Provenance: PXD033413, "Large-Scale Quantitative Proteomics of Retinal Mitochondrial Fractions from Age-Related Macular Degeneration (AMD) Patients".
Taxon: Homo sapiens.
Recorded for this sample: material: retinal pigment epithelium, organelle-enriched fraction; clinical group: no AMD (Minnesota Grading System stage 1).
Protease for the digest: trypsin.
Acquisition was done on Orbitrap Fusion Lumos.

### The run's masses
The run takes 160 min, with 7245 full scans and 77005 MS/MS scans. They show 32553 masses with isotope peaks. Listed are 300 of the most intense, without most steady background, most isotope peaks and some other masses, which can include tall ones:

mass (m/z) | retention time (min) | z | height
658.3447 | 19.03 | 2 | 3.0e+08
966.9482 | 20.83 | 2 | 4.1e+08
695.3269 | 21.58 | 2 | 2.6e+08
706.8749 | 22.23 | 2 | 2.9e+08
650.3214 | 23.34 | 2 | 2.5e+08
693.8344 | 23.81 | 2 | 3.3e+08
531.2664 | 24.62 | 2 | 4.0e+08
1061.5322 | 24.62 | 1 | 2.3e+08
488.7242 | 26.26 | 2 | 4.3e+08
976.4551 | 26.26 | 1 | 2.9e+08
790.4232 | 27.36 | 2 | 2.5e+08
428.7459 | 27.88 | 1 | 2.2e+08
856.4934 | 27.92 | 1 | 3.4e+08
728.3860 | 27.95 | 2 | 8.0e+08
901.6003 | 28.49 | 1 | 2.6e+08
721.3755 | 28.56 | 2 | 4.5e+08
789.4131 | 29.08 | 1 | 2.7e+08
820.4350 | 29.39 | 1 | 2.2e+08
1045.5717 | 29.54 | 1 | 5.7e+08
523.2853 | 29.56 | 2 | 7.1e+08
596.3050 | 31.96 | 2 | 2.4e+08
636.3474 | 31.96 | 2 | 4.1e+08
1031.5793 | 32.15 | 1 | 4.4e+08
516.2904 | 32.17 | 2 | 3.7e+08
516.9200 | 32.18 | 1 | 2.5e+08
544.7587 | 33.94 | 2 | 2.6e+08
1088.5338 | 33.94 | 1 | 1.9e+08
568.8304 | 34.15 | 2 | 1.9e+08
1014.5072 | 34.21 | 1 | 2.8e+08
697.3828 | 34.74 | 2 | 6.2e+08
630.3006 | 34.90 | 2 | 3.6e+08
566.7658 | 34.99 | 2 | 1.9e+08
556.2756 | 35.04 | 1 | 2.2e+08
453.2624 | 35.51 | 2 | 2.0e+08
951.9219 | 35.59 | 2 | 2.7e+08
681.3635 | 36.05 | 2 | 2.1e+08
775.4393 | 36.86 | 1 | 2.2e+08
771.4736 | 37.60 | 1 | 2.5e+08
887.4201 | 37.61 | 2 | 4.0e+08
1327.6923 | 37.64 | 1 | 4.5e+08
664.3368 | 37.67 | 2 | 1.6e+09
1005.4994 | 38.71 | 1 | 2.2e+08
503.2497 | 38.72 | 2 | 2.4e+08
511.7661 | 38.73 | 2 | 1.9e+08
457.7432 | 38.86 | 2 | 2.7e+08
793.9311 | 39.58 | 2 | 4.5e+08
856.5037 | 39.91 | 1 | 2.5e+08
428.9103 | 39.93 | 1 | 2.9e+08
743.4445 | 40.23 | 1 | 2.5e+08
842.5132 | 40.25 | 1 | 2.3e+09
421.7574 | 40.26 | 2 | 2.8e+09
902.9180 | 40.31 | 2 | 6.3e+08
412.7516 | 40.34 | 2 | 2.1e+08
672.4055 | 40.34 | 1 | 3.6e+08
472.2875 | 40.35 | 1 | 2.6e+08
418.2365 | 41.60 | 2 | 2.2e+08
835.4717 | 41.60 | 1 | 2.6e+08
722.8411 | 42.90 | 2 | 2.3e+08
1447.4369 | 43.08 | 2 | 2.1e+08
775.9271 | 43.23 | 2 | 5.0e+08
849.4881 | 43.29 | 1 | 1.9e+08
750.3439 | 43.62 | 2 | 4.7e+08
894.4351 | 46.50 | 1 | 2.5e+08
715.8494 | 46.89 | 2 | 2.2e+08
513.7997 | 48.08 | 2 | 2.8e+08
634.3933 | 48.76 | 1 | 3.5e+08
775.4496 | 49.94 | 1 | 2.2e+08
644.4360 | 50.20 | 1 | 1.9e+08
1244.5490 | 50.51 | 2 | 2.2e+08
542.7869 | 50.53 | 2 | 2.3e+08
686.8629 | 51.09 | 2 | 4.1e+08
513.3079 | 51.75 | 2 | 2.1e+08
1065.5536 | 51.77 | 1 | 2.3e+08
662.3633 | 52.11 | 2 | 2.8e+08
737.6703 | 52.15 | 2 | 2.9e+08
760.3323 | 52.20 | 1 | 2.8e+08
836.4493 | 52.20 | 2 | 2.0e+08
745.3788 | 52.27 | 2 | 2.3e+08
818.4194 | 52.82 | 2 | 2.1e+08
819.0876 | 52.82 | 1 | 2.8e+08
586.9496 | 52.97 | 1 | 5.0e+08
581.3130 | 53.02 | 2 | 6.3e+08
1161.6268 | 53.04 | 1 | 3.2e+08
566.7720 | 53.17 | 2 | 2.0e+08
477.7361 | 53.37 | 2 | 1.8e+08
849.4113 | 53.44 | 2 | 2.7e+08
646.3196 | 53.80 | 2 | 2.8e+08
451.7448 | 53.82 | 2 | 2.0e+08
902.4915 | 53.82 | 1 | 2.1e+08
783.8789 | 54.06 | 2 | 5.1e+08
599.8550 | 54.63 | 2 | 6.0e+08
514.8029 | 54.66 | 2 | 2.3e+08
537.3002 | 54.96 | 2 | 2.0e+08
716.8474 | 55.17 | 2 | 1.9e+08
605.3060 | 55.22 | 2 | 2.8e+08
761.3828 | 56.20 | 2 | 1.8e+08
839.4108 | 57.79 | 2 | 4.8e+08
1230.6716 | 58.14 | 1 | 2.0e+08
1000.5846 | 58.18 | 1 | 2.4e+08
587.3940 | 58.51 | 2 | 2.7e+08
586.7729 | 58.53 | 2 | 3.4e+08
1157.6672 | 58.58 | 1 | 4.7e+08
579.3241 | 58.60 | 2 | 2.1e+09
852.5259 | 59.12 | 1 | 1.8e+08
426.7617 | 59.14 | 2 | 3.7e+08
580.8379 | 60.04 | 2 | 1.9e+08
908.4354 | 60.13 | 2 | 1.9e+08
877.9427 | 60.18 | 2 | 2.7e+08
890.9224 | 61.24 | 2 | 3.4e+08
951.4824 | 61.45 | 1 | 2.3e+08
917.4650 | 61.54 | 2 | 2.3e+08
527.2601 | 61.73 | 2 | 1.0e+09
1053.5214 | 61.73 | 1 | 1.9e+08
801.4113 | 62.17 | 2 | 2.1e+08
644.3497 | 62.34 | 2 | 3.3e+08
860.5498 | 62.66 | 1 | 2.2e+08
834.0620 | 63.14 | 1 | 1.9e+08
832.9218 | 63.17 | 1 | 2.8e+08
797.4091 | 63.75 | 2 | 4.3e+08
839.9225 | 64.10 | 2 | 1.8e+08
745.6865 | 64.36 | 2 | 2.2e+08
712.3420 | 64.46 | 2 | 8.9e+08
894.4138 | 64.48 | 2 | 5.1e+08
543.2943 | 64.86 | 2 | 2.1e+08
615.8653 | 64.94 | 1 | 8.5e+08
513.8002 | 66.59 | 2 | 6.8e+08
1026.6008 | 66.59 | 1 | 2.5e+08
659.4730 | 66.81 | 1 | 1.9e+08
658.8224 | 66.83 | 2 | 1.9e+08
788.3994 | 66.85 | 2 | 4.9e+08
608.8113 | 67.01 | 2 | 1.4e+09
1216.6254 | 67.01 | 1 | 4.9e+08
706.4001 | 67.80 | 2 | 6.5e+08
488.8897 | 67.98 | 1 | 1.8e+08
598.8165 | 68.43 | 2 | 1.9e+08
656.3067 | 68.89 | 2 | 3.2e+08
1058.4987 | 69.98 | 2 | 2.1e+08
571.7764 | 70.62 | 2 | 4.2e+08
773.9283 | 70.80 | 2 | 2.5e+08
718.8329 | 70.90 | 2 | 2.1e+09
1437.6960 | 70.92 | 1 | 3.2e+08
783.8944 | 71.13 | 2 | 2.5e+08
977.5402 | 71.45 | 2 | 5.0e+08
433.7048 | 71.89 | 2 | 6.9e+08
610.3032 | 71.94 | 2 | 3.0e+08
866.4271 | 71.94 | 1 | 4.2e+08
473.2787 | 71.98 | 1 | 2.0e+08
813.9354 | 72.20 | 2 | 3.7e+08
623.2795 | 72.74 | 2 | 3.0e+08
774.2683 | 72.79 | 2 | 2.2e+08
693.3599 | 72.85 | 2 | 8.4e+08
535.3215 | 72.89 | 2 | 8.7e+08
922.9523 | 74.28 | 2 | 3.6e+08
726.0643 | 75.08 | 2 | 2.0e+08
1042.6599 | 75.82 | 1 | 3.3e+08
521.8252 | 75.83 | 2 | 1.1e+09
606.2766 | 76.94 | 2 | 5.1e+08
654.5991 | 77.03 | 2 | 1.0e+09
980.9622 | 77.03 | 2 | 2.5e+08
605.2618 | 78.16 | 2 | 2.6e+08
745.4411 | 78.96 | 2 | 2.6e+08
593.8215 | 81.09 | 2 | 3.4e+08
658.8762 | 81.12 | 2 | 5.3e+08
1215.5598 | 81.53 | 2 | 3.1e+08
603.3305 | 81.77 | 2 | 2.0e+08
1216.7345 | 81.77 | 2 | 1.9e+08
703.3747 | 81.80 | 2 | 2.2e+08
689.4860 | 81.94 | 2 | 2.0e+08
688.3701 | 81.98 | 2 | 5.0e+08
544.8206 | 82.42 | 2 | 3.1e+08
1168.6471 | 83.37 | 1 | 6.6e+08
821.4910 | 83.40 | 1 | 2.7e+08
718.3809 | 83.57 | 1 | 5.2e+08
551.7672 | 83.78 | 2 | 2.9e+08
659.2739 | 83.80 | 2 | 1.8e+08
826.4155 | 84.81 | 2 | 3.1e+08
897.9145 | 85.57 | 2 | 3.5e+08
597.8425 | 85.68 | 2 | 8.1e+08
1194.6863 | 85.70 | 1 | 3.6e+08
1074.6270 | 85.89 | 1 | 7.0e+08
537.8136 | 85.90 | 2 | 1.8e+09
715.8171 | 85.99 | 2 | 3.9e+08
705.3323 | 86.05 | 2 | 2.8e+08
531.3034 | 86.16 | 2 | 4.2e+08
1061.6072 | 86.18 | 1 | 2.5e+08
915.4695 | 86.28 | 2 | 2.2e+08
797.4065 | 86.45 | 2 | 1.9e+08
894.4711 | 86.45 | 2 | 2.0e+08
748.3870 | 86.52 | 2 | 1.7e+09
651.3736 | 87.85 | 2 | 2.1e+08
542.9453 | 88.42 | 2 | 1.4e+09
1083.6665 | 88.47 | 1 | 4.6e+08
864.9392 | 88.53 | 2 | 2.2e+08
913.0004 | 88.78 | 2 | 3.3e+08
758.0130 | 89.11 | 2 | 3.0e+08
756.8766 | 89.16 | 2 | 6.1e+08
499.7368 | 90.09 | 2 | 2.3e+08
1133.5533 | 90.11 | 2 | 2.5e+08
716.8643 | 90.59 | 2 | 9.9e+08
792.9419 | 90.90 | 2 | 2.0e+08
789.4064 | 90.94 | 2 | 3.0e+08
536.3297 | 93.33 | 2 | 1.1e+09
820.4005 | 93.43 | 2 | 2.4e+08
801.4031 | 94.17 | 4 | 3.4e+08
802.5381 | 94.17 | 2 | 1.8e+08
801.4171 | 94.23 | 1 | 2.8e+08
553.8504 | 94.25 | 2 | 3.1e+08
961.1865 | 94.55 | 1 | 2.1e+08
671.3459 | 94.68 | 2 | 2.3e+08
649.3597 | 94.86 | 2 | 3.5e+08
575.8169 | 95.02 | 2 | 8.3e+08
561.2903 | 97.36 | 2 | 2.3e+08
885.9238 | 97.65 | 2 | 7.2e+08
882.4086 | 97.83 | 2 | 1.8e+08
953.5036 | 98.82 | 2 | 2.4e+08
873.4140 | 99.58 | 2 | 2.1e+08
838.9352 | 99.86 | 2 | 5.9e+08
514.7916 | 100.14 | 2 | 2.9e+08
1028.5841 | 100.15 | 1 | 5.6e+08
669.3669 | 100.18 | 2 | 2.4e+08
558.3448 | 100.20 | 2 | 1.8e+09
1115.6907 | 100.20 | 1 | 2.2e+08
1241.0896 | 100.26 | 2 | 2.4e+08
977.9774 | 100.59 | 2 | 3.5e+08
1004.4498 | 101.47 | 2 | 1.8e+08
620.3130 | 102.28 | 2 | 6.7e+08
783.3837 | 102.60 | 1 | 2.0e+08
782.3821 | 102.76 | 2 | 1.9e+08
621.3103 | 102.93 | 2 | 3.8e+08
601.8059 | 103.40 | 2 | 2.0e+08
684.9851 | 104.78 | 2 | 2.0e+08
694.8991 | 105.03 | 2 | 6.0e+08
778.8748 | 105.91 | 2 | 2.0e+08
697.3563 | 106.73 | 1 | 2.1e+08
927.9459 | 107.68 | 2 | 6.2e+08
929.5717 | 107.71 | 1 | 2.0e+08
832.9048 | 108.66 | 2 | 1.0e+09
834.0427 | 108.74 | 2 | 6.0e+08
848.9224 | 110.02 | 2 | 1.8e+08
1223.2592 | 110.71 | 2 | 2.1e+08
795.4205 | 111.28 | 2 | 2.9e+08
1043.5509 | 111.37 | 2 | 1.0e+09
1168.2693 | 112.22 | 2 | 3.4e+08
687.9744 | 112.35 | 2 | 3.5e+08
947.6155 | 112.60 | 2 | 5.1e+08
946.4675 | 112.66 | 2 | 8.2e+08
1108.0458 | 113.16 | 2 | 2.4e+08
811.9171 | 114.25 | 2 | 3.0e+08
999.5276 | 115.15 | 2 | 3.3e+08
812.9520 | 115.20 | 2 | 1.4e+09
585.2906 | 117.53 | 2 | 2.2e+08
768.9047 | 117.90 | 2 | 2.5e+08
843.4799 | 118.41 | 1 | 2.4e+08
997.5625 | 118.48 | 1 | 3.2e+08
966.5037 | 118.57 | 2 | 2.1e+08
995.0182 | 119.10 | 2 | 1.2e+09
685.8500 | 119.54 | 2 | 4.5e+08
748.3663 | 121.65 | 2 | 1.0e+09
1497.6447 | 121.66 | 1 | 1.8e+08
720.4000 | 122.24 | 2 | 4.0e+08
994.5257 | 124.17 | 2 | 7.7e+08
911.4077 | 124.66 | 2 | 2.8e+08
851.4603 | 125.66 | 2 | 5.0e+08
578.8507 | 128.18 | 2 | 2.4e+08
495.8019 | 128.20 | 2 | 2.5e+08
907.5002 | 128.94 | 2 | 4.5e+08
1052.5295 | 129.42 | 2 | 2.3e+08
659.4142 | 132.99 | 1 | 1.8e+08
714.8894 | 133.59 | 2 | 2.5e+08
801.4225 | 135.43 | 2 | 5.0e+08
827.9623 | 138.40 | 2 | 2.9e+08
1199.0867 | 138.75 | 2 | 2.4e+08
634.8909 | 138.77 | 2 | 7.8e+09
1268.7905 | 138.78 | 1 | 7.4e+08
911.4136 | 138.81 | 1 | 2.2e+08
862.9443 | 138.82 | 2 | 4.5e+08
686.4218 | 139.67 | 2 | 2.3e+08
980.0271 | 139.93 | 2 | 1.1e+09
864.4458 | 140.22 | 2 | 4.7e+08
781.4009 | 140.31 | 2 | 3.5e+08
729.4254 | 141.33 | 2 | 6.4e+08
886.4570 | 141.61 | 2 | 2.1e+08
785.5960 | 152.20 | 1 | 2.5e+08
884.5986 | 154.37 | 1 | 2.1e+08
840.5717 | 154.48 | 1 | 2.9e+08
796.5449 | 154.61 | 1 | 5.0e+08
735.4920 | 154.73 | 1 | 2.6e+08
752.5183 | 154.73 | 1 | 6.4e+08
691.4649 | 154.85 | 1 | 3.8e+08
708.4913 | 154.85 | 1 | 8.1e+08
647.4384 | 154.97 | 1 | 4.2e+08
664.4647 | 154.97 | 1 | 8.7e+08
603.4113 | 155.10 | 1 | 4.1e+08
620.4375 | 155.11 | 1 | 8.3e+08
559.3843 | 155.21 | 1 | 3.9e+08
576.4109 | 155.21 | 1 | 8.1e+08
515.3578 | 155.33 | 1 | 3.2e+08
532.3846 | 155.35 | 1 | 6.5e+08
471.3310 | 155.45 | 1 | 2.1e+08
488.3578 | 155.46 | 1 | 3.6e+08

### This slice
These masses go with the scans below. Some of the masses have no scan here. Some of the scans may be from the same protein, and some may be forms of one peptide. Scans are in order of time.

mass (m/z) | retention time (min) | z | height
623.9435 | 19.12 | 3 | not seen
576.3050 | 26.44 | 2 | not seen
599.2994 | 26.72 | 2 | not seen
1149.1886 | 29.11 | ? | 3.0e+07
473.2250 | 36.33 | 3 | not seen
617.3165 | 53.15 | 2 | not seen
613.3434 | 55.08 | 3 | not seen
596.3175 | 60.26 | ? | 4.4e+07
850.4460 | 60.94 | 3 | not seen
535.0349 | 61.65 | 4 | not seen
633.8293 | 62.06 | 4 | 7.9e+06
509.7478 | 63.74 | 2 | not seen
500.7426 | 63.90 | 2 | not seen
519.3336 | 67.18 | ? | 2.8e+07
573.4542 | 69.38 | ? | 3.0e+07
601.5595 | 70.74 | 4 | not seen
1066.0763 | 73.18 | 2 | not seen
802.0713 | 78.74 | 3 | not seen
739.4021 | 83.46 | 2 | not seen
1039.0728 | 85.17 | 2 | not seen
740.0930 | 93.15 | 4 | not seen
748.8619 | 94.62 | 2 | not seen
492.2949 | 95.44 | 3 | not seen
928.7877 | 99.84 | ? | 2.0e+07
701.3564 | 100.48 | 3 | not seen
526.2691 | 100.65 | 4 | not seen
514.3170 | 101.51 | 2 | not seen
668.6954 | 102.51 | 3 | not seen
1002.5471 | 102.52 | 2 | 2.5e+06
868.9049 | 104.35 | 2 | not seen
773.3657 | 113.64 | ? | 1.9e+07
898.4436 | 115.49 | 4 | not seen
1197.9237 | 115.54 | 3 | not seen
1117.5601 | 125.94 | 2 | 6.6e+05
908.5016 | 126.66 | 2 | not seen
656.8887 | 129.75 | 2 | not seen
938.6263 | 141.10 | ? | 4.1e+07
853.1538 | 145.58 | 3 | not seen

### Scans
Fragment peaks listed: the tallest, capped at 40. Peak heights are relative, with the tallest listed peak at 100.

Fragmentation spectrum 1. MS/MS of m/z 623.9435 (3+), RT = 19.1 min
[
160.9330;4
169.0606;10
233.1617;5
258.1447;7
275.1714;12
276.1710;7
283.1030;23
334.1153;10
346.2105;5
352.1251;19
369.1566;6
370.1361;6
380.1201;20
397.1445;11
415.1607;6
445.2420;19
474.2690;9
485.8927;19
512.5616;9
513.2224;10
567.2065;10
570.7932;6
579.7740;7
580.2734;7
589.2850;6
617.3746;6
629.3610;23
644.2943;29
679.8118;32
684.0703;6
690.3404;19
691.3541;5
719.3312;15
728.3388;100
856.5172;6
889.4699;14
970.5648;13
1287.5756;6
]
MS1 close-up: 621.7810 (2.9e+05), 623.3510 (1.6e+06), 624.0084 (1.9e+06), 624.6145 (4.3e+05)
Top hit: EGNNPAEN(-nh3)GDAKTDQAQK - 70%
From: Non-histone chromosomal protein HMG-17 (HMGN2, P05204), if the peptide is right
Fragment matches:
ion	m/z
y2	275.17
y3	346.21
y4	474.27
y5	589.29
y6	690.34
y8	889.47
y8^2	445.24
y11^2	579.77
y12	1287.58
y12^2	644.29
y13^2	679.81
y14^2	728.34
b4	415.16
y2-NH3	258.14
y14-H2O^2	719.33
b2-H2O	169.06
b3-H2O	283.10
b4-H2O	397.14
PAEN(-nh3)GD internal	567.21
y11^2 iso1	580.27

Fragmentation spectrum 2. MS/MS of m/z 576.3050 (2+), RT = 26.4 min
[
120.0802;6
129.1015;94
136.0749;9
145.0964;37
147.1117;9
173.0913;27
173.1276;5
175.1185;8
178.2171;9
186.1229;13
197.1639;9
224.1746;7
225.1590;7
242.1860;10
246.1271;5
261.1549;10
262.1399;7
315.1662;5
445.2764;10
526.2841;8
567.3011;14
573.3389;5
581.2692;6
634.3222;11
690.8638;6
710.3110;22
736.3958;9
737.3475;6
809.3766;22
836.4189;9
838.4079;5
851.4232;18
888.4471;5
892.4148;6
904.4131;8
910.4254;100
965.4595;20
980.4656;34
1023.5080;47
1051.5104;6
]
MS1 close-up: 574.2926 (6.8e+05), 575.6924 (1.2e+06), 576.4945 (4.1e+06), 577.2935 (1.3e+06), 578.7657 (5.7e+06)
Top hit: KLTVEENYR - 99%
From: Melanoma inhibitory activity protein 2 (MIA2, Q96PC5) (or a close relative)
Fragment matches:
ion	m/z
y1	175.12
y4	581.27
y5	710.31
y6	809.38
y7	910.43
y8	1023.51
b2	242.19
y7-H2O	892.41
b2-H2O	224.17
b2-NH3	225.16
parent-H2O^2	567.30
immonium Y	136.07

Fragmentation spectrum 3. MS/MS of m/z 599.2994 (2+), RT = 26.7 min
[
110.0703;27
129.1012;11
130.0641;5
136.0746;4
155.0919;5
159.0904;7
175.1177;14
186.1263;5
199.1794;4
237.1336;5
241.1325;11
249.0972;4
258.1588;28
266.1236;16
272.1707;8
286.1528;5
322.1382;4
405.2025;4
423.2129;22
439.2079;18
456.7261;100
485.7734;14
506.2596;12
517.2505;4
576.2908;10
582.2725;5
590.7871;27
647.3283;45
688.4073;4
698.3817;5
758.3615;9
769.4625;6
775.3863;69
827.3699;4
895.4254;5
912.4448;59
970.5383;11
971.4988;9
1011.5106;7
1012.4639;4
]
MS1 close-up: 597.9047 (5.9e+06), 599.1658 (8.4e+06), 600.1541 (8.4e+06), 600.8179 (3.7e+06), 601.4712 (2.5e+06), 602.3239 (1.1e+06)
Top hit: WVHQAC(cam)LQR - 99%
From: E3 ubiquitin-protein ligase MARCHF5 (MARCHF5, Q9NX47)
Fragment matches:
ion	m/z
y1	175.12
y4	576.29
y5	647.33
y6	775.39
y7	912.44
y7^2	456.73
y8	1011.51
y8^2	506.26
b2	286.15
b3	423.21
b7	895.43
y6-NH3	758.36
b3-H2O	405.20
b7-H2O^2	439.21
a2	258.16
parent-NH3^2	590.79
VH internal	237.13
HQ internal	266.12
immonium H	110.07
immonium W	159.09

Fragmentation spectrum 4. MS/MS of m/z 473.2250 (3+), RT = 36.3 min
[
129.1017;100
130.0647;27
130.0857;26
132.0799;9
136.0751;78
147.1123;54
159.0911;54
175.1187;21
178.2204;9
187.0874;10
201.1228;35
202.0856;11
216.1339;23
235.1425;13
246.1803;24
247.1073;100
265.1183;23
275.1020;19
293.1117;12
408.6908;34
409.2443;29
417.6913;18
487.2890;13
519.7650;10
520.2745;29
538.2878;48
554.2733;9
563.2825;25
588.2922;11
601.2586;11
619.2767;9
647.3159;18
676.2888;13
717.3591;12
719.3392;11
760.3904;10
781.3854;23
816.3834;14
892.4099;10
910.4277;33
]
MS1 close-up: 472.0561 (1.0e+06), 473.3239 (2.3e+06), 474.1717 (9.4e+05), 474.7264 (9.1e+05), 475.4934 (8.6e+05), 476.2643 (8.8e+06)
Top hit: EYSKEGWEYVK - 99%
From: MICOS complex subunit MIC13 (MICOS13, Q5XKP0)
Fragment matches:
ion	m/z
y1	147.11
y2	246.18
y3	409.24
y4	538.29
y6	781.39
y7	910.43
y8^2	519.77
y9^2	563.28
b2	293.11
y1-H2O	129.10
y1-NH3	130.09
y4-H2O	520.27
y7-H2O	892.41
y9-H2O^2	554.27
b2-H2O	275.10
b5-H2O	619.28
b6-H2O	676.29
a2	265.12
SK internal	216.13
immonium Y	136.08
immonium W	159.09

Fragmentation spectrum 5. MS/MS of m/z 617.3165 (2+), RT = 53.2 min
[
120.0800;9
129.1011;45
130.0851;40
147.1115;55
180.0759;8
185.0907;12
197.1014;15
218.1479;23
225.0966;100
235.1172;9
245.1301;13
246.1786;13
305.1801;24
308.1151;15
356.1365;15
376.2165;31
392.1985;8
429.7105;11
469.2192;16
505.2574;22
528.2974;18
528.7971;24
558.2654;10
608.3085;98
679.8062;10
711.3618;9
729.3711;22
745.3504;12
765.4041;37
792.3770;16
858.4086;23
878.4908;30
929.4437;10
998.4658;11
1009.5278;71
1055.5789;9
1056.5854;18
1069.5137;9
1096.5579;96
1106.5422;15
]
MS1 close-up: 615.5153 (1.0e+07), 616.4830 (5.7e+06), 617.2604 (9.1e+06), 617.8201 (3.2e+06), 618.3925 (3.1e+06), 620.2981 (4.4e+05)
Top hit: HSMLFIEASAK - 99%
From: Ras-related protein Rab-18 (RAB18, Q9NP72)
Fragment matches:
ion	m/z
y1	147.11
y2	218.15
y3	305.18
y4	376.22
y5	505.26
y7	765.40
y8	878.49
y9	1009.53
y10	1096.56
b2	225.10
b3	356.14
b4	469.22
b6	729.37
b7	858.41
b7^2	429.71
b8	929.44
y1-H2O	129.10
y1-NH3	130.09
b6-H2O	711.36
b9-H2O	998.47
b10-H2O	1069.51
a2	197.10
parent-H2O^2	608.31
ML internal	245.13
MLF internal	392.20
immonium F	120.08

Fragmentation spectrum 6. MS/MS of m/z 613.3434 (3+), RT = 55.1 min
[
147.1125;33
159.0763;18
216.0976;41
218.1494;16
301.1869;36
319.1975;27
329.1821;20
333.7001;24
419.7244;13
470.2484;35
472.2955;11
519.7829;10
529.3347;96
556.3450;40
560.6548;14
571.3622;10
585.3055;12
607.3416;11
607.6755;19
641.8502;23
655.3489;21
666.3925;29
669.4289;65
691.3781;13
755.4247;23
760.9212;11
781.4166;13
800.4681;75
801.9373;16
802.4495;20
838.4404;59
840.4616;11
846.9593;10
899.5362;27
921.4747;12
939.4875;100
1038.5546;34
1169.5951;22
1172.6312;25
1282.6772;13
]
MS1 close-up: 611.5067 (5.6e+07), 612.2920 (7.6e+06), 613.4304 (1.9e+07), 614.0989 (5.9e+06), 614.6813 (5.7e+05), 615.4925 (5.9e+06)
Top hit: SAGIKVIMVTGDHPITAK - 99%
From: Sodium/potassium-transporting ATPase subunit alpha-1 (ATP1A1, P05023) (or a close relative)
Fragment matches:
ion	m/z
y1	147.11
y2	218.15
y3	319.20
y5	529.33
y6	666.39
y6^2	333.70
y7	781.42
y8	838.44
y8^2	419.72
y9	939.49
y9^2	470.25
y10	1038.55
y10^2	519.78
y11	1169.60
y11^2	585.31
y12	1282.68
y12^2	641.85
y13^2	691.38
y14^2	755.42
y16^3	560.65
b2	159.08
b3	216.10
b4	329.18
b6	556.35
b7	669.43
b8	800.47
b9	899.54
b12	1172.63
b13^2	655.35
y3-H2O	301.19
y9-H2O	921.47
b16-H2O^2	801.94
parent-H2O^3	607.34
KVIM internal	472.30
parent-H2O^3 iso1	607.68

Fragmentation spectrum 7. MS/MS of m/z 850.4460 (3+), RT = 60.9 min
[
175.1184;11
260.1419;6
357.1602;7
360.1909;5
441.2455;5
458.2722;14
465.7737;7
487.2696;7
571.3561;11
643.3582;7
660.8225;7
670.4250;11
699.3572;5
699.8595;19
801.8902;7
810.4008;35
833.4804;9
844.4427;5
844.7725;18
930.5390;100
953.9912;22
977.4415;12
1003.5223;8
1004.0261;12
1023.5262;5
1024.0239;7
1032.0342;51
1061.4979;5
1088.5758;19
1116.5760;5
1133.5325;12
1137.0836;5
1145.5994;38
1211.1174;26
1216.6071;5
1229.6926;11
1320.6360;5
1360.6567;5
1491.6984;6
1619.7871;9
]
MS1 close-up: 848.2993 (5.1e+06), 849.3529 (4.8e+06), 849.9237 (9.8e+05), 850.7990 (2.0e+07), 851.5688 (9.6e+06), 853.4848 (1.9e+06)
Top hit: KMNLGVGAYRDDNGKPYVLPSVR - 99%
From: Aspartate aminotransferase, mitochondrial (GOT2, P00505)
Fragment matches:
ion	m/z
y1	175.12
y4	458.27
y5	571.36
y6	670.43
y7	833.48
y8	930.54
y8^2	465.77
y11	1229.69
y17^2	953.99
y18^2	1003.52
y19^2	1032.03
y20^2	1088.58
y21^2	1145.60
y22^2	1211.12
b2	260.14
b4	487.27
b6	643.36
b12	1320.64
b12^2	660.82
b14	1491.70
b15	1619.79
b15^2	810.40
y4-NH3	441.25
y19-NH3^2	1023.53
y21-NH3^2	1137.08
b3-NH3	357.16
b15-NH3^2	801.89
parent-H2O^3	844.44
parent-NH3^3	844.77
PYV internal	360.19
y18^2 iso1	1004.03
y19-NH3^2 iso1	1024.02

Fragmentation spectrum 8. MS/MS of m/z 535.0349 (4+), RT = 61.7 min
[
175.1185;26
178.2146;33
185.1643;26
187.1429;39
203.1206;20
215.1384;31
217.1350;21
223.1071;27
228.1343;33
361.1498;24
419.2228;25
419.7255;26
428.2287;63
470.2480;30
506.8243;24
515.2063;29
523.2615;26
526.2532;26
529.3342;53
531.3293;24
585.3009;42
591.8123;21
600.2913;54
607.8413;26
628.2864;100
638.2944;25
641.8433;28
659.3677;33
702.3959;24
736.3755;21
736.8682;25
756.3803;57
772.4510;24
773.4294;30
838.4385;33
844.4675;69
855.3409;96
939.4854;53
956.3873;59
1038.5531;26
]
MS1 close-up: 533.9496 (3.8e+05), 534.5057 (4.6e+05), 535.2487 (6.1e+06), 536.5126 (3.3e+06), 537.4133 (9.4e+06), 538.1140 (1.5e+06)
Against scan 6, the neutral mass is about 299.10 Da heavier. The peaks in common include scan 6's y5, y8, y8^2, y9, y9^2, y10, y11^2 and y12^2. Moved by the same mass: that scan's b3 to 515.21 (b5 here), b4 to 628.29 (b6 here).
Top hit: C(pyrocam)RSAGIKVIMVTGDHPITAK - 70%
From: Sodium/potassium-transporting ATPase subunit alpha-1 (ATP1A1, P05023) (or a close relative), if the peptide is right
Fragment matches:
ion	m/z
y5	529.33
y8	838.44
y8^2	419.73
y9	939.49
y9^2	470.25
y10	1038.55
y11^2	585.30
y12^2	641.84
b5	515.21
b6	628.29
b7	756.38
b8^2	428.23
b14^2	736.38
b8-H2O^2	419.22
a6	600.29
IT-CO internal	187.14
IT internal	215.14

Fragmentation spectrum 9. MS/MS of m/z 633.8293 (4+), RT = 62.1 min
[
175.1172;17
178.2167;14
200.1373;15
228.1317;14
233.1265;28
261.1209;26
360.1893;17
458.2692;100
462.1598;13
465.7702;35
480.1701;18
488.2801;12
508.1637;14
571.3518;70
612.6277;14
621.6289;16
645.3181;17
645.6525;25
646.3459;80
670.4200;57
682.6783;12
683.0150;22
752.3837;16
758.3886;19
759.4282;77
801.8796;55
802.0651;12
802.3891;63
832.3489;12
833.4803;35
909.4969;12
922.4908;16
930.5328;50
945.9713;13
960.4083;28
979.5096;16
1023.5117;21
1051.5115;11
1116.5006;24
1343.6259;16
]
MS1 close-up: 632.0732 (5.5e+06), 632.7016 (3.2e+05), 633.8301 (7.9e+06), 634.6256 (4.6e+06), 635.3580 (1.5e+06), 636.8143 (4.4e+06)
Top hit: KMNLGVGAYRDDN(-nh3)GKPYVLPSVR - 30%; KMN(-nh3)LGVGAYRDDNGKPYVLPSVR - 5%
The fragments leave the site open.
From: Aspartate aminotransferase, mitochondrial (GOT2, P00505), if the peptide is right
Fragment matches, assuming the first:
ion	m/z
y1	175.12
y4	458.27
y5	571.35
y6	670.42
y7	833.48
y8	930.53
y8^2	465.77
y19^2	1023.51
y19^3	682.68
y21^3	758.39
y22^3	802.07
b15^2	801.88
b17^3	621.63
NL-CO internal	200.14
NL internal	228.13
PY-CO internal	233.13
PY internal	261.12
PYV internal	360.19
KPYV internal	488.28
y19^3 iso1	683.02

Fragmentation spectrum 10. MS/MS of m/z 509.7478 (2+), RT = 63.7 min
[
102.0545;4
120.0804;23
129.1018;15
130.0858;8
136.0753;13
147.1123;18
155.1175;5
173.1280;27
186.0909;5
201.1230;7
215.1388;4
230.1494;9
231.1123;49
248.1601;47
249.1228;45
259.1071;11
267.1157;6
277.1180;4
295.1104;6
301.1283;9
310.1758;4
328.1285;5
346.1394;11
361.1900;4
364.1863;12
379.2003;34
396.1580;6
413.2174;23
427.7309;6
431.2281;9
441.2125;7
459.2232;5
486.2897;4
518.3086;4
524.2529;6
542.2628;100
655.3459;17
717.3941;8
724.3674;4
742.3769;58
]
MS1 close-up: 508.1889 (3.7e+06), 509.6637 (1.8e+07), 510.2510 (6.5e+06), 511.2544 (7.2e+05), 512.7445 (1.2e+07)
Top hit: EFSIYMTK - 99%
From: Aspartate aminotransferase, mitochondrial (GOT2, P00505)
Fragment matches:
ion	m/z
y1	147.11
y2	248.16
y3	379.20
y4	542.26
y5	655.35
y6	742.38
b2	277.12
y1-H2O	129.10
y1-NH3	130.09
y2-H2O	230.15
y3-H2O	361.19
y4-H2O	524.25
y6-H2O	724.37
b2-H2O	259.11
b3-H2O	346.14
b4-H2O	459.22
a1	102.05
a2	249.12
SI-CO internal	173.13
SI internal	201.12
YM-CO internal	267.12
YM internal	295.11
SIY internal	364.19
YMT internal	396.16
immonium F	120.08
immonium Y	136.08

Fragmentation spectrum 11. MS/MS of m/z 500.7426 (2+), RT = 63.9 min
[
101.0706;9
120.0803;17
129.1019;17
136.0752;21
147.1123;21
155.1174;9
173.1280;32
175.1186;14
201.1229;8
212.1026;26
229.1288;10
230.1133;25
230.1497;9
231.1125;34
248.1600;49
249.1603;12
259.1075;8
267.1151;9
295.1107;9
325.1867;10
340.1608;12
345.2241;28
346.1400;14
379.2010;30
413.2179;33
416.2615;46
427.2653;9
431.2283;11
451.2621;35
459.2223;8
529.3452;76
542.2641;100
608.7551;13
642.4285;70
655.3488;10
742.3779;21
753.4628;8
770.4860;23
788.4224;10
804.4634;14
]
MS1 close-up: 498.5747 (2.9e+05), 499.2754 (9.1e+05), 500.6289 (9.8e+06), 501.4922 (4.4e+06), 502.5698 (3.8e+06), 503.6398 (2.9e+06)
Against scan 10, the neutral mass is about 18.01 Da lighter. Recurring here: that scan's y1, y2, y3, y4, y5 and y6. Shifted by that mass: scan 10's b2 to 259.11.
Top hit: (pyro)-EFSIYMTK - 75%
From: Aspartate aminotransferase, mitochondrial (GOT2, P00505), if the peptide is right
Fragment matches:
ion	m/z
y1	147.11
y2	248.16
y3	379.20
y4	542.26
y5	655.35
y6	742.38
b2	259.11
b3	346.14
b4	459.22
y1-H2O	129.10
y2-H2O	230.15
a2	231.11
a4	431.23
immonium F	120.08
immonium Y	136.08

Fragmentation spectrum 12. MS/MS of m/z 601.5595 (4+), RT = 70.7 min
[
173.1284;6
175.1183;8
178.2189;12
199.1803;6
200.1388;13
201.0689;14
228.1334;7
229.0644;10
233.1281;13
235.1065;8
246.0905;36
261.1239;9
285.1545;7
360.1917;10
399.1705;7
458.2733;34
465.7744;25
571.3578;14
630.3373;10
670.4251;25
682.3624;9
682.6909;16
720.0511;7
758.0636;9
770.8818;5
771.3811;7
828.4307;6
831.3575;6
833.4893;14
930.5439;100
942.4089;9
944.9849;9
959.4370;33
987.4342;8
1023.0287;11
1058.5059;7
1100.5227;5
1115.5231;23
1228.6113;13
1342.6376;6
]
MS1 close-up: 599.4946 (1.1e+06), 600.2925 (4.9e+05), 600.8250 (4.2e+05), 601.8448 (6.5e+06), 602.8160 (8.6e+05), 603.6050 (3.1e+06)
Top hit: MNLGVGAYRD(-h2o)DNGKPYVLPSVR - 20%; MNLGVGAYRDD(-h2o)NGKPYVLPSVR - 20%
The fragments leave the site open.
From: Aspartate aminotransferase, mitochondrial (GOT2, P00505), if the peptide is right
Fragment matches, assuming the first:
ion	m/z
y1	175.12
y4	458.27
y5	571.36
y6	670.43
y7	833.49
y8	930.54
y8^2	465.77
y17^2	944.98
y17^3	630.34
y19^2	1023.03
y19^3	682.36
y20^3	720.05
y21^3	758.06
b2	246.09
b2-NH3	229.06
b4-NH3	399.17
NL-CO internal	200.14
NL internal	228.13
PY-CO internal	233.13
AY internal	235.11
PY internal	261.12
NLG internal	285.15
PYV internal	360.19
y19^3 iso1	682.69

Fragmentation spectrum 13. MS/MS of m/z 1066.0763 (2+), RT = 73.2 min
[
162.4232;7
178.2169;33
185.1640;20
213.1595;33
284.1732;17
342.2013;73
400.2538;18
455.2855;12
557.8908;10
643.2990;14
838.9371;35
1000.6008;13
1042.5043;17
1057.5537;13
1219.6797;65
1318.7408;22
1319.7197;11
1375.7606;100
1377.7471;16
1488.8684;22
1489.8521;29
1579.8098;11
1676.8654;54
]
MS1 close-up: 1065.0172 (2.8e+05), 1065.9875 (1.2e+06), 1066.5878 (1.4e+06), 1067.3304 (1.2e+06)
Top hit: IVEIPFNSTNKYQLSIHK - 90%
From: Sodium/potassium-transporting ATPase subunit alpha-1 (ATP1A1, P05023)
Fragment matches:
ion	m/z
y2	284.17
y13	1579.81
y14	1676.87
y14^2	838.94
b2	213.16
b3	342.20
b4	455.29
a2	185.16
parent-NH3^2	1057.55

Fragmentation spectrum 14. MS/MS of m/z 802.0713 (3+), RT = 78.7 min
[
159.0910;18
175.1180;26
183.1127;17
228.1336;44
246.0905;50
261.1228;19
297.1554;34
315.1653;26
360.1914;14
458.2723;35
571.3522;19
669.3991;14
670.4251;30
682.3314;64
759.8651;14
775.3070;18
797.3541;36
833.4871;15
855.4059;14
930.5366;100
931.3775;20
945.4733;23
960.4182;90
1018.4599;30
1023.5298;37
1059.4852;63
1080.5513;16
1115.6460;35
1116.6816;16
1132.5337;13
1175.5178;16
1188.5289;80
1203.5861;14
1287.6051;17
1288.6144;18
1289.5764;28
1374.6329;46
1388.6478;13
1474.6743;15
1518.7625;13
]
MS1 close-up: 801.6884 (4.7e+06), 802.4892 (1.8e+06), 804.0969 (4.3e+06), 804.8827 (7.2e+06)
Top hit: none found

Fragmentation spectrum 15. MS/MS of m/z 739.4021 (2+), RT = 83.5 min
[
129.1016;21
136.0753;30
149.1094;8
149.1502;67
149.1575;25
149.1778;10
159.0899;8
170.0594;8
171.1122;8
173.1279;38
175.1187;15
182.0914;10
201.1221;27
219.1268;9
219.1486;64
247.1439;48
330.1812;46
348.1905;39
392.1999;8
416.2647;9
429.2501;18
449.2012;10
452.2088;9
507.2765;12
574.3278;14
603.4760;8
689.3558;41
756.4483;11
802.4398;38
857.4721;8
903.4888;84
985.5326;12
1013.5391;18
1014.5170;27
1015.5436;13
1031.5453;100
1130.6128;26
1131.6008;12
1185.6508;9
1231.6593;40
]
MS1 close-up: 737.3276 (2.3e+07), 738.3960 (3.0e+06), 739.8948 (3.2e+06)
Top hit: FVTVQTIS(fo)GTGALR - 90%
From: Aspartate aminotransferase, mitochondrial (GOT2, P00505)
Fragment matches:
ion	m/z
y1	175.12
y4	416.26
y6	574.33
y7	689.36
y8	802.44
y9	903.49
y10	1031.55
y11	1130.61
y12	1231.66
b2	247.14
b3	348.19
y10-H2O	1013.54
y10-NH3	1014.52
y10-H2O^2	507.28
b3-H2O	330.18
b4-H2O	429.25
a2	219.15
VT-CO internal	173.13
VT internal	201.12

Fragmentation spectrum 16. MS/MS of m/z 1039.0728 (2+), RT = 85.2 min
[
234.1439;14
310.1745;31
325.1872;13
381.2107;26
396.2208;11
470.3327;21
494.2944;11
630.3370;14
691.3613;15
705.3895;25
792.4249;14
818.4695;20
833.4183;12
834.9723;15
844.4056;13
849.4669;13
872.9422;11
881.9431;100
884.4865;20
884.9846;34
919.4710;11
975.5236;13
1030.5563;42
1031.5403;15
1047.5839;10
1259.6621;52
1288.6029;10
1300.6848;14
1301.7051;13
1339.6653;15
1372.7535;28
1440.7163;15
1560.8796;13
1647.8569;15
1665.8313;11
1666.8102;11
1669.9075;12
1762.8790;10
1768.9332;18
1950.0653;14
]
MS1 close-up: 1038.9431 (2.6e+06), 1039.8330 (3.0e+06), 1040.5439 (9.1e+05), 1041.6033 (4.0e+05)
Top hit: KTSLSFLNRPDLPNLAYK - 99%
From: Palmitoyl-protein thioesterase ABHD10, mitochondrial (ABHD10, Q9NUJ1)
Fragment matches:
ion	m/z
y2	310.17
y3	381.21
y4	494.29
y6	705.39
y7	818.47
y9	1030.56
y11	1300.68
y14	1647.86
b9	1047.58
b11	1259.66
b11^2	630.34
b12	1372.75
b14^2	792.42
b16^2	884.49
LPN internal	325.19
PNLA internal	396.22
b16^2 iso1	884.98

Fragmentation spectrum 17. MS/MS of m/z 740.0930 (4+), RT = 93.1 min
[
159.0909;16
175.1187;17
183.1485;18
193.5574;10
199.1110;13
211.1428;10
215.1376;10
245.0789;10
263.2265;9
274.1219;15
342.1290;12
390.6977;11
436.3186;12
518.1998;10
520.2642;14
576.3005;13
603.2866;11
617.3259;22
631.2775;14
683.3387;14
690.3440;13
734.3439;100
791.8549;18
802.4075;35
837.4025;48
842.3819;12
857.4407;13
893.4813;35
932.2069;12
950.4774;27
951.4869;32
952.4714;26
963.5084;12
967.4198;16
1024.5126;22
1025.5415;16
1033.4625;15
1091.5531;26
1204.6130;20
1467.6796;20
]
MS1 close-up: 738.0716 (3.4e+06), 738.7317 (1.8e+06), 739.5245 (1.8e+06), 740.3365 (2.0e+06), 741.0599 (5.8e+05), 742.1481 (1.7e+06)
Top hit: YKVEYPIMYSTDPEN(-nh3)GHIFNC(cam)IQR - 70%
From: Glutathione S-transferase 3, mitochondrial (MGST3, O14880), if the peptide is right
Fragment matches:
ion	m/z
y1	175.12
y4	576.30
y5	690.34
y6	837.40
y7	950.48
y12	1467.68
y12^2	734.34
y13^2	791.85
y14^2	842.38
y16^2	967.42
b5	683.34
b6^2	390.70
b7	893.48
b8	1024.51
PI-CO internal	183.15
PI internal	211.14
C(cam)I internal	274.12
DPE internal	342.13
PEN(-nh3)GH internal	518.20
y7 iso1	951.49

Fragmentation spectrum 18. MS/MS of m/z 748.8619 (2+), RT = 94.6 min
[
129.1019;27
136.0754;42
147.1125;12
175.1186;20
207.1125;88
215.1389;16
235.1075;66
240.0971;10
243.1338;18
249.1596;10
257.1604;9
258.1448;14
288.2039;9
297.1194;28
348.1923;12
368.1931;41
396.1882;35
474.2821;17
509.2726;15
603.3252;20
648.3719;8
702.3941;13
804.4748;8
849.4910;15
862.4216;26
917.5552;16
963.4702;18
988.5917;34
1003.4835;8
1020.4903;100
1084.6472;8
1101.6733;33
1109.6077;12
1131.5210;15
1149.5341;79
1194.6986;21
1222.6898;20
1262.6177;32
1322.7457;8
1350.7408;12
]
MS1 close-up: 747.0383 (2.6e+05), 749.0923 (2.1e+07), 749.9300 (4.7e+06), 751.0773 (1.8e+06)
Top hit: AYLEGTC(cam)VEWLR - 99%
From: HLA class I histocompatibility antigen, C alpha chain (HLA-C, P10321)
Fragment matches:
ion	m/z
y1	175.12
y2	288.20
y3	474.28
y4	603.33
y5	702.39
y6	862.42
y7	963.47
y8	1020.49
y9	1149.53
y10	1262.62
b2	235.11
b3	348.19
y9-H2O	1131.52
a2	207.11
LE-CO internal	215.14
LE internal	243.13
immonium Y	136.08

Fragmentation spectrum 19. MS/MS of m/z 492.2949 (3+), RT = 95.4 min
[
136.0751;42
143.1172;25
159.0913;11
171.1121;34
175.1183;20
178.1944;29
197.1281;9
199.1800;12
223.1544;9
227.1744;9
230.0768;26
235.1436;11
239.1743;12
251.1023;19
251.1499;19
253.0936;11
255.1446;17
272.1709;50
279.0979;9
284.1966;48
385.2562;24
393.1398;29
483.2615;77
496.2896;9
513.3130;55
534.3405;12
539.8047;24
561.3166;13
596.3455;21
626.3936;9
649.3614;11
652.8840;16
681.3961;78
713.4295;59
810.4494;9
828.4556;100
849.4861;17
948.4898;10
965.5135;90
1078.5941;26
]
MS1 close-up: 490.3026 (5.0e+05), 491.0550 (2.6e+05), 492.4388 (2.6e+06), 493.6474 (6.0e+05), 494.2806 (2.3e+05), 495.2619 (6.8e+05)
Top hit: LGLLLHDSIQIPR - 99%
From: Dystrophin (DMD, P11532)
Fragment matches:
ion	m/z
y1	175.12
y2	272.17
y3	385.26
y4	513.31
y5	626.39
y6	713.43
y7	828.46
y8	965.51
y8^2	483.26
y9	1078.59
y9^2	539.80
y10^2	596.35
y11^2	652.88
y12^2	681.40
b2	171.11
b3	284.20
b8	849.49
y2-NH3	255.14
y4-NH3	496.29
y7-H2O	810.45
y8-NH3	948.49
a2	143.12
LL-CO internal	199.18
LH-CO internal	223.15
LL internal	227.17
LH internal	251.15
HD internal	253.09

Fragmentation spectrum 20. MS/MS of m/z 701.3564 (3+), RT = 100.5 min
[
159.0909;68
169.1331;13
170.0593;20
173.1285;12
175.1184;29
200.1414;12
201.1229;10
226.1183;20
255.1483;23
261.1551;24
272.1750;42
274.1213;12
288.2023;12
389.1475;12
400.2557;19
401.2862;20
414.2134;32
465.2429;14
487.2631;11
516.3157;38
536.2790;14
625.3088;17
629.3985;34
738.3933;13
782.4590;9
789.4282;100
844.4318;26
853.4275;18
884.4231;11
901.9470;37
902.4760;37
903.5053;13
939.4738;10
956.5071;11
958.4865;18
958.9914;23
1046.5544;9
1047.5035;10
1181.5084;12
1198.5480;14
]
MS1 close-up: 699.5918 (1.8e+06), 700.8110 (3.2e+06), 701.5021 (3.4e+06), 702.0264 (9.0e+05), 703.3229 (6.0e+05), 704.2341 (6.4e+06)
Top hit: WLDGIRKWYYNAAGFNK - 99%
From: Cytochrome b-c1 complex subunit 7 (UQCRB, P14927)
Fragment matches:
ion	m/z
y2	261.16
y4	465.24
y5	536.28
y8	884.42
y14^2	844.43
y15^2	901.95
y16^2	958.49
a2	272.18
immonium W	159.09
y16^2 iso1	958.99

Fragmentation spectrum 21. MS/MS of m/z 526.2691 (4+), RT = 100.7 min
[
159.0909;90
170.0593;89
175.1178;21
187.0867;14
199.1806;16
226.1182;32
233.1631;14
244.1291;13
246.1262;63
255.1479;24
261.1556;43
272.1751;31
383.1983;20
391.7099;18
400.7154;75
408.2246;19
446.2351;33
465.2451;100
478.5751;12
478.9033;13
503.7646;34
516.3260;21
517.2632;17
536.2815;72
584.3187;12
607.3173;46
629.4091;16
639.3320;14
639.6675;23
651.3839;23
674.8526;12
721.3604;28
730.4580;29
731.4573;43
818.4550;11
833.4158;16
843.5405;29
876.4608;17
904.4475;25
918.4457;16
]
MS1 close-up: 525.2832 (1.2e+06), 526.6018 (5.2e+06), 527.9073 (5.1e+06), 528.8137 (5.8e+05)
Same neutral mass as scan 20, at another charge and at about the same time. Recurring here: that scan's y2, y4 and y5.
Top hit: WLDGIRKWYYNAAGFNK - 90%
From: Cytochrome b-c1 complex subunit 7 (UQCRB, P14927)
Fragment matches:
ion	m/z
y2	261.16
y3	408.22
y4	465.25
y5	536.28
y6	607.32
y7	721.36
y16^3	639.33
y2-NH3	244.13
a2	272.18
immonium W	159.09
y16^3 iso1	639.67

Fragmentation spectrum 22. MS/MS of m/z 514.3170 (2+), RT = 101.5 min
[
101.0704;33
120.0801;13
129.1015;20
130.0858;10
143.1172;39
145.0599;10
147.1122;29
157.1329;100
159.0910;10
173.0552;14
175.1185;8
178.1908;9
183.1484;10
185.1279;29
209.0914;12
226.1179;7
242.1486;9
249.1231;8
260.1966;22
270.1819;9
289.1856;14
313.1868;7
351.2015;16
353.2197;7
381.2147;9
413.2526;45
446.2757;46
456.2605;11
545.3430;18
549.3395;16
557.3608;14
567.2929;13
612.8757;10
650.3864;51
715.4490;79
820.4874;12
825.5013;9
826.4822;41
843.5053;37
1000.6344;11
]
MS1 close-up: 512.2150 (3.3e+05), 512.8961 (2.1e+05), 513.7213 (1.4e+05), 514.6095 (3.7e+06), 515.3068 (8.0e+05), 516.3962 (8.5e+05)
Top hit: ALQGLVWLK - 99%
From: RUN and FYVE domain-containing protein 2 (RUFY2, Q8WXA3)
Fragment matches:
ion	m/z
y1	147.11
y2	260.20
y3	446.28
y4	545.34
y6	715.45
y7	843.51
b2	185.13
b3	313.19
y1-H2O	129.10
y1-NH3	130.09
y7-NH3	826.48
a2	157.13
LQ internal	242.15
GLV internal	270.18
GLVW internal	456.26
immonium Q	101.07
immonium W	159.09

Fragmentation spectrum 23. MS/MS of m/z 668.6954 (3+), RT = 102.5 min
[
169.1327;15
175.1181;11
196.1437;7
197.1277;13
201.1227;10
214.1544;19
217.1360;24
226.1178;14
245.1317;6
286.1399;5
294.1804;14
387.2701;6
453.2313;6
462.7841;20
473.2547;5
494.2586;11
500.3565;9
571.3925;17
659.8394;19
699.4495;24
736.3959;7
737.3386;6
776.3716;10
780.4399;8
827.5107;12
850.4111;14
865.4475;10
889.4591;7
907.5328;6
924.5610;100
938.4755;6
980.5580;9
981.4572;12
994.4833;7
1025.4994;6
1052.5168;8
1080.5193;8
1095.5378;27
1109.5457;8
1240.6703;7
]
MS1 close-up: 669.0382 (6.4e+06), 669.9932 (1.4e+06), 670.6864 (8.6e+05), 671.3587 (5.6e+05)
Top hit: IMESFKNMVPQQALVIR - 99%
From: Sodium/potassium-transporting ATPase subunit alpha-1 (ATP1A1, P05023) (or a close relative)
Fragment matches:
ion	m/z
y1	175.12
y3	387.27
y4	500.36
y5	571.39
y6	699.45
y7	827.51
y8	924.56
y8^2	462.78
b2	245.13
b7	850.41
b8	981.46
b9	1080.52
y8-NH3	907.53
a2	217.14
VP-CO internal	169.13
VP internal	197.13
PQ internal	226.12
KNMV internal	473.25

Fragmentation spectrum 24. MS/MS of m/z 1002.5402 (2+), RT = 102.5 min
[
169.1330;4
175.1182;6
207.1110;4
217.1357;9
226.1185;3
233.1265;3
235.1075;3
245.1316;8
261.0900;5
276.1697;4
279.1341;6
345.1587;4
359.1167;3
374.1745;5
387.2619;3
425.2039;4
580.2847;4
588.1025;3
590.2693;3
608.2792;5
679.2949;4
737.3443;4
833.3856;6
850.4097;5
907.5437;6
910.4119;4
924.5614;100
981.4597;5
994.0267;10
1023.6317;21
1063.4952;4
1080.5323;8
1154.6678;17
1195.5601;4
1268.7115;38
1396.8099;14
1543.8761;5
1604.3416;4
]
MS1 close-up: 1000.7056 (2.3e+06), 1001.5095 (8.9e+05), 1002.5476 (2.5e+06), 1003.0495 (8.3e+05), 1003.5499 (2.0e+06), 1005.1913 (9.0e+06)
Same neutral mass as scan 23, at another charge and at about the same time. The peaks in common include that scan's b2, b7, b8, b9, y1 and y8.
Top hit: IMESFKNMVPQQALVIR - 99%
From: Sodium/potassium-transporting ATPase subunit alpha-1 (ATP1A1, P05023) (or a close relative)
Fragment matches:
ion	m/z
y1	175.12
y8	924.56
y9	1023.63
y10	1154.67
y11	1268.71
y12	1396.81
y13	1543.88
b2	245.13
b3	374.17
b5	608.28
b7	850.41
b8	981.46
b9	1080.53
y8-NH3	907.54
b5-H2O	590.27
b7-NH3	833.39
b9-NH3	1063.50
b10-H2O^2	580.28
a2	217.14
parent-NH3^2	994.03
SF-CO internal	207.11
PQ internal	226.12
SF internal	235.11
ME internal	261.09
FK internal	276.17
NMV internal	345.16

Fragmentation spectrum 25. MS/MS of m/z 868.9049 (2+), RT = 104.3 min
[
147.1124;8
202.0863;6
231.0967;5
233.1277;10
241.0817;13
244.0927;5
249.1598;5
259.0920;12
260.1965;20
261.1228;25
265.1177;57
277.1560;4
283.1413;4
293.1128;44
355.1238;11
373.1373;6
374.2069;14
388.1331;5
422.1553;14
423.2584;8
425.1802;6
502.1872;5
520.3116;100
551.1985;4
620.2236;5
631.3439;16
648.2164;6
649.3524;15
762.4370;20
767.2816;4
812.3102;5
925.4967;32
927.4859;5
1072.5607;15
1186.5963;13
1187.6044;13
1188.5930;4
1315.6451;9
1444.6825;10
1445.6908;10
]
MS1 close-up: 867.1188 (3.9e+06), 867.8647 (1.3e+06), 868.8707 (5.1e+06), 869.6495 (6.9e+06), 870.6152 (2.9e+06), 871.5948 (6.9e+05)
Top hit: YEEENFYLEPYLK - 99%
From: Cytochrome b-c1 complex subunit 7 (UQCRB, P14927)
Fragment matches:
ion	m/z
y1	147.11
y2	260.20
y3	423.26
y4	520.31
y5	649.35
y6	762.44
y7	925.50
y8	1072.56
y9	1186.60
y10	1315.65
y11	1444.68
b2	293.11
b3	422.16
b4	551.20
b6	812.31
y5-H2O	631.34
b5-NH3	648.22
a2	265.12
EE-CO internal	231.10
PY-CO internal	233.13
EE-H2O internal	241.08
EN internal	244.09
YL-CO internal	249.16
EE internal	259.09
PY internal	261.12
YL internal	277.16
EEN-H2O internal	355.12
EEN internal	373.14
PYL internal	374.21
EEE internal	388.13
NFY internal	425.18
y9 iso1	1187.60
y11 iso1	1445.69

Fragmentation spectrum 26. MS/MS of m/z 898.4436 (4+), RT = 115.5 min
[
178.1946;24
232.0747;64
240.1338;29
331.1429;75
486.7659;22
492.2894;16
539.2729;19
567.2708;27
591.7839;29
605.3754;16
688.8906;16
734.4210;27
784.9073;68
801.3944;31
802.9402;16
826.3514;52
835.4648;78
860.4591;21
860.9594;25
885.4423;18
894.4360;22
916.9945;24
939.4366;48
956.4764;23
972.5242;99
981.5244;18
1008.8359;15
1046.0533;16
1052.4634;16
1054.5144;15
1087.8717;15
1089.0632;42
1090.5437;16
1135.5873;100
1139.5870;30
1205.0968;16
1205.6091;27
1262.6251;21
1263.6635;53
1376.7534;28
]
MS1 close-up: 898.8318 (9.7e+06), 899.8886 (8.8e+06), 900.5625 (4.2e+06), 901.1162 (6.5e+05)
Top hit: AC(cam)VVHGSDLKDMTSEQLDDILKYHTEIVFAR - 99%
From: Sodium/potassium-transporting ATPase subunit alpha-1 (ATP1A1, P05023)
Fragment matches:
ion	m/z
y4	492.29
y5	605.38
y6	734.42
y7	835.46
y8	972.52
y8^2	486.77
y9	1135.59
y11	1376.75
y11^2	688.89
y13^2	802.94
y14^2	860.46
y15^2	916.99
y18^2	1089.06
y19^2	1139.59
y20^2	1205.10
y21^2	1262.63
y26^3	1008.84
y27^3	1054.51
b2	232.07
b3	331.14
b5	567.27
b8	826.35
b9	939.44
b11^2	591.78
a5	539.27
y14^2 iso1	860.96

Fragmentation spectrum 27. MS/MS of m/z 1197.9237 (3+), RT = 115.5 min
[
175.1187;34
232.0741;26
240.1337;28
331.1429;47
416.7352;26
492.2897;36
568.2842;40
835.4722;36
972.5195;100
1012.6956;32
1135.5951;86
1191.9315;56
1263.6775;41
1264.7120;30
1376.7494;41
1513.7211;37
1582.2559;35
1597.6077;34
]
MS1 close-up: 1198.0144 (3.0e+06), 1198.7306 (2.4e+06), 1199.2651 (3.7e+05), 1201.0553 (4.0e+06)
Top hit: AC(cam)VVHGSDLKDMTSEQLDDILKYHTEIVFAR selected as M+1 - 90%
From: Sodium/potassium-transporting ATPase subunit alpha-1 (ATP1A1, P05023)
Fragment matches:
ion	m/z
y1	175.12
y4	492.29
y7	835.47
y8	972.52
y9	1135.60
y10	1263.68
y11	1376.75
b2	232.07
b3	331.14

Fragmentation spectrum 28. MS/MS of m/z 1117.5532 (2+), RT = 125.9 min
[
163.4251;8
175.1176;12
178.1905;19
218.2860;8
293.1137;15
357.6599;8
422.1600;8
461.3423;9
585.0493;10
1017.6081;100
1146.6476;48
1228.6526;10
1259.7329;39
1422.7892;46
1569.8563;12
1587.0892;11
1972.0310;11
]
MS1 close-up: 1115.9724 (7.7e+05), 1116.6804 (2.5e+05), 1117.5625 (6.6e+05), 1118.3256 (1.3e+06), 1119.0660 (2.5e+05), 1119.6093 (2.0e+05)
Relative to scan 25, the neutral mass is about 497.30 Da heavier. Recurring here: that scan's b2 and b3. Moved by the same mass: that scan's y4 to 1017.61 (y8 here), y5 to 1146.65 (y9 here), y6 to 1259.73 (y10 here), y7 to 1422.79 (y11 here), y8 to 1569.86 (y12 here).
Top hit: YEEENFYLEPYLKEVIR - 99%
From: Cytochrome b-c1 complex subunit 7 (UQCRB, P14927)
Fragment matches:
ion	m/z
y1	175.12
y8	1017.61
y9	1146.65
y10	1259.73
y11	1422.79
y12	1569.86
b2	293.11
b3	422.16

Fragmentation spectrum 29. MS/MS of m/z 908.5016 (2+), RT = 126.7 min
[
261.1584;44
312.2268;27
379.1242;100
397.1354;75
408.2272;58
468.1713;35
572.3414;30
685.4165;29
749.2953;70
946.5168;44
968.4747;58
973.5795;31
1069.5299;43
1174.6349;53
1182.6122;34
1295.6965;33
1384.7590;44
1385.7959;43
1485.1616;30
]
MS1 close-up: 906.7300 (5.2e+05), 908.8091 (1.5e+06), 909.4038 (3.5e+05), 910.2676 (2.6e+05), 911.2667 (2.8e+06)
Top hit: LFFILLTPVNHSTADK - 90%
From: Intermembrane lipid transfer protein VPS13A (VPS13A, Q96RL7)
Fragment matches:
ion	m/z
y9	968.47
y10	1069.53
y11	1182.61
y12	1295.70
b2	261.16
b3	408.23

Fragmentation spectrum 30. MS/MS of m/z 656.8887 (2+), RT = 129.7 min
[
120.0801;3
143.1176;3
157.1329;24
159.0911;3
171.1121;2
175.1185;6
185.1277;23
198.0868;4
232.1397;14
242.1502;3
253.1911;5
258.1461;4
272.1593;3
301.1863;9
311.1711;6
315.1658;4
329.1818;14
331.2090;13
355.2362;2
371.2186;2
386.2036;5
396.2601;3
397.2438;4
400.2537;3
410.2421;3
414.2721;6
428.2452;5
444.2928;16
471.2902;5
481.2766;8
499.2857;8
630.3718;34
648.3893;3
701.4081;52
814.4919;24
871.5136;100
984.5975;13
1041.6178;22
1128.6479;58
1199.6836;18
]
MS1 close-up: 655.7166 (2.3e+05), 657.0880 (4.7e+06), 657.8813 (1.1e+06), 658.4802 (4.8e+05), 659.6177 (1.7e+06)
Top hit: IASGLGLAWIVGR - 99%
From: Glutathione S-transferase 3, mitochondrial (MGST3, O14880)
Fragment matches:
ion	m/z
y1	175.12
y2	232.14
y3	331.21
y4	444.29
y5	630.37
y6	701.41
y7	814.49
y8	871.51
y9	984.60
y10	1041.62
y11	1128.65
y12	1199.68
b2	185.13
b3	272.16
b4	329.18
b6	499.29
b4-H2O	311.17
b6-H2O	481.28
a2	157.13
a4	301.19
a6	471.29
GL-CO internal	143.12
GL internal	171.11
GLA internal	242.15
SGL internal	258.15
SGLG internal	315.17
LGLA internal	355.24
immonium W	159.09

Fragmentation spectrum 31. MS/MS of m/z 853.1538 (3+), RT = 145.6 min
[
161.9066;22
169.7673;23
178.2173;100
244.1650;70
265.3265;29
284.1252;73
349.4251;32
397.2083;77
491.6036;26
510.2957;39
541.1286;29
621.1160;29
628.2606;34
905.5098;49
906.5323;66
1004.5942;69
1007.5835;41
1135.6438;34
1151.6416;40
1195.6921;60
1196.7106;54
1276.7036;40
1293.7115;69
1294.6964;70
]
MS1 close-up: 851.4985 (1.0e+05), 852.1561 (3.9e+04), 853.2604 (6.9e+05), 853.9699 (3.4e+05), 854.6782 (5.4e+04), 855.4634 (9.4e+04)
Top hit: HPSLIPLFVFIGTGATGATLYLLR - 90%
From: Cytochrome c oxidase subunit NDUFA4 (NDUFA4, O00483)
Fragment matches:
ion	m/z
y8	906.53
y9	1007.58
y11	1135.64
y13	1293.71
b8	905.51
b9	1004.59
b10	1151.64
y13-NH3	1276.70

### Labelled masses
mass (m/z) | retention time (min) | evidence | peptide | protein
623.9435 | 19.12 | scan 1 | EGNNPAEN(-nh3)GDAKTDQAQK (uncertain) | HMGN2, if the peptide is right
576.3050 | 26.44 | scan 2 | KLTVEENYR | MIA2 (or a close relative)
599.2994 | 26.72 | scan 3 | WVHQAC(cam)LQR | MARCHF5
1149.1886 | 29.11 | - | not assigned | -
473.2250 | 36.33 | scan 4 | EYSKEGWEYVK | MICOS13
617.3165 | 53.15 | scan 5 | HSMLFIEASAK | RAB18
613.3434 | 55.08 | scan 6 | SAGIKVIMVTGDHPITAK | ATP1A1 (or a close relative)
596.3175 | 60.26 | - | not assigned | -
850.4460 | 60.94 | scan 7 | KMNLGVGAYRDDNGKPYVLPSVR | GOT2
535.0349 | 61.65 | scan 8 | C(pyrocam)RSAGIKVIMVTGDHPITAK (uncertain) | ATP1A1 (or a close relative), if the peptide is right
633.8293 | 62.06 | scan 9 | KMNLGVGAYRDDN(-nh3)GKPYVLPSVR (only a guess) | GOT2, if the peptide is right
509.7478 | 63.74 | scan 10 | EFSIYMTK | GOT2
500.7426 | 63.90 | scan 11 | (pyro)-EFSIYMTK (uncertain) | GOT2, if the peptide is right
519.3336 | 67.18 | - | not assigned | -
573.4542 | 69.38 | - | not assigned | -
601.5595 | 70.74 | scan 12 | MNLGVGAYRD(-h2o)DNGKPYVLPSVR (only a guess) | GOT2, if the peptide is right
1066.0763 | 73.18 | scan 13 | IVEIPFNSTNKYQLSIHK | ATP1A1
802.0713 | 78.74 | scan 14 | not assigned | -
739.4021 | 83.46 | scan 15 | FVTVQTIS(fo)GTGALR | GOT2
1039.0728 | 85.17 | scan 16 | KTSLSFLNRPDLPNLAYK | ABHD10
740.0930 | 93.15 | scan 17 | YKVEYPIMYSTDPEN(-nh3)GHIFNC(cam)IQR (uncertain) | MGST3, if the peptide is right
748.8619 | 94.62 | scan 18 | AYLEGTC(cam)VEWLR | HLA-C
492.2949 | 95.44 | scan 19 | LGLLLHDSIQIPR | DMD
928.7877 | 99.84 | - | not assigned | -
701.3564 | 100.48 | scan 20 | WLDGIRKWYYNAAGFNK | UQCRB
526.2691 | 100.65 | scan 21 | WLDGIRKWYYNAAGFNK | UQCRB
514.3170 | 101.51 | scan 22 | ALQGLVWLK | RUFY2
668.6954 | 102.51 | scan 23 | IMESFKNMVPQQALVIR | ATP1A1 (or a close relative)
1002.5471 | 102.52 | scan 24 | IMESFKNMVPQQALVIR | ATP1A1 (or a close relative)
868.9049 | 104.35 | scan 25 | YEEENFYLEPYLK | UQCRB
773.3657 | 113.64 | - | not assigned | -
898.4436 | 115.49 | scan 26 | AC(cam)VVHGSDLKDMTSEQLDDILKYHTEIVFAR | ATP1A1
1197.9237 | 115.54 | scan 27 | AC(cam)VVHGSDLKDMTSEQLDDILKYHTEIVFAR selected as M+1 | ATP1A1
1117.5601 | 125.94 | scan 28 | YEEENFYLEPYLKEVIR | UQCRB
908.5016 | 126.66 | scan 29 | LFFILLTPVNHSTADK | VPS13A
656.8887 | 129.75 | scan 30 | IASGLGLAWIVGR | MGST3
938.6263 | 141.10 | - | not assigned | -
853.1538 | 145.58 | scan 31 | HPSLIPLFVFIGTGATGATLYLLR | NDUFA4

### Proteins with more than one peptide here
- Scans 6, 13, 23, 24, 26 and 27: 4 peptides of Sodium/potassium-transporting ATPase subunit alpha-1 (ATP1A1, P05023). These scans cover residues 157-173, 477-494, 608-625 and 662-692 of its 1023 residues. 2 of the peptides could also come from a close relative. Scan 8 may belong here too.
- Scans 7, 10 and 15: 3 peptides of Aspartate aminotransferase, mitochondrial (GOT2, P00505). These scans cover residues 59-81, 126-139 and 397-404 of its 430 residues. Scans 9, 11 and 12 may belong here too.
- Scans 20, 21, 25 and 28: 3 peptides of Cytochrome b-c1 complex subunit 7 (UQCRB, P14927). These scans cover residues 13-29 and 84-100 of its 111 residues.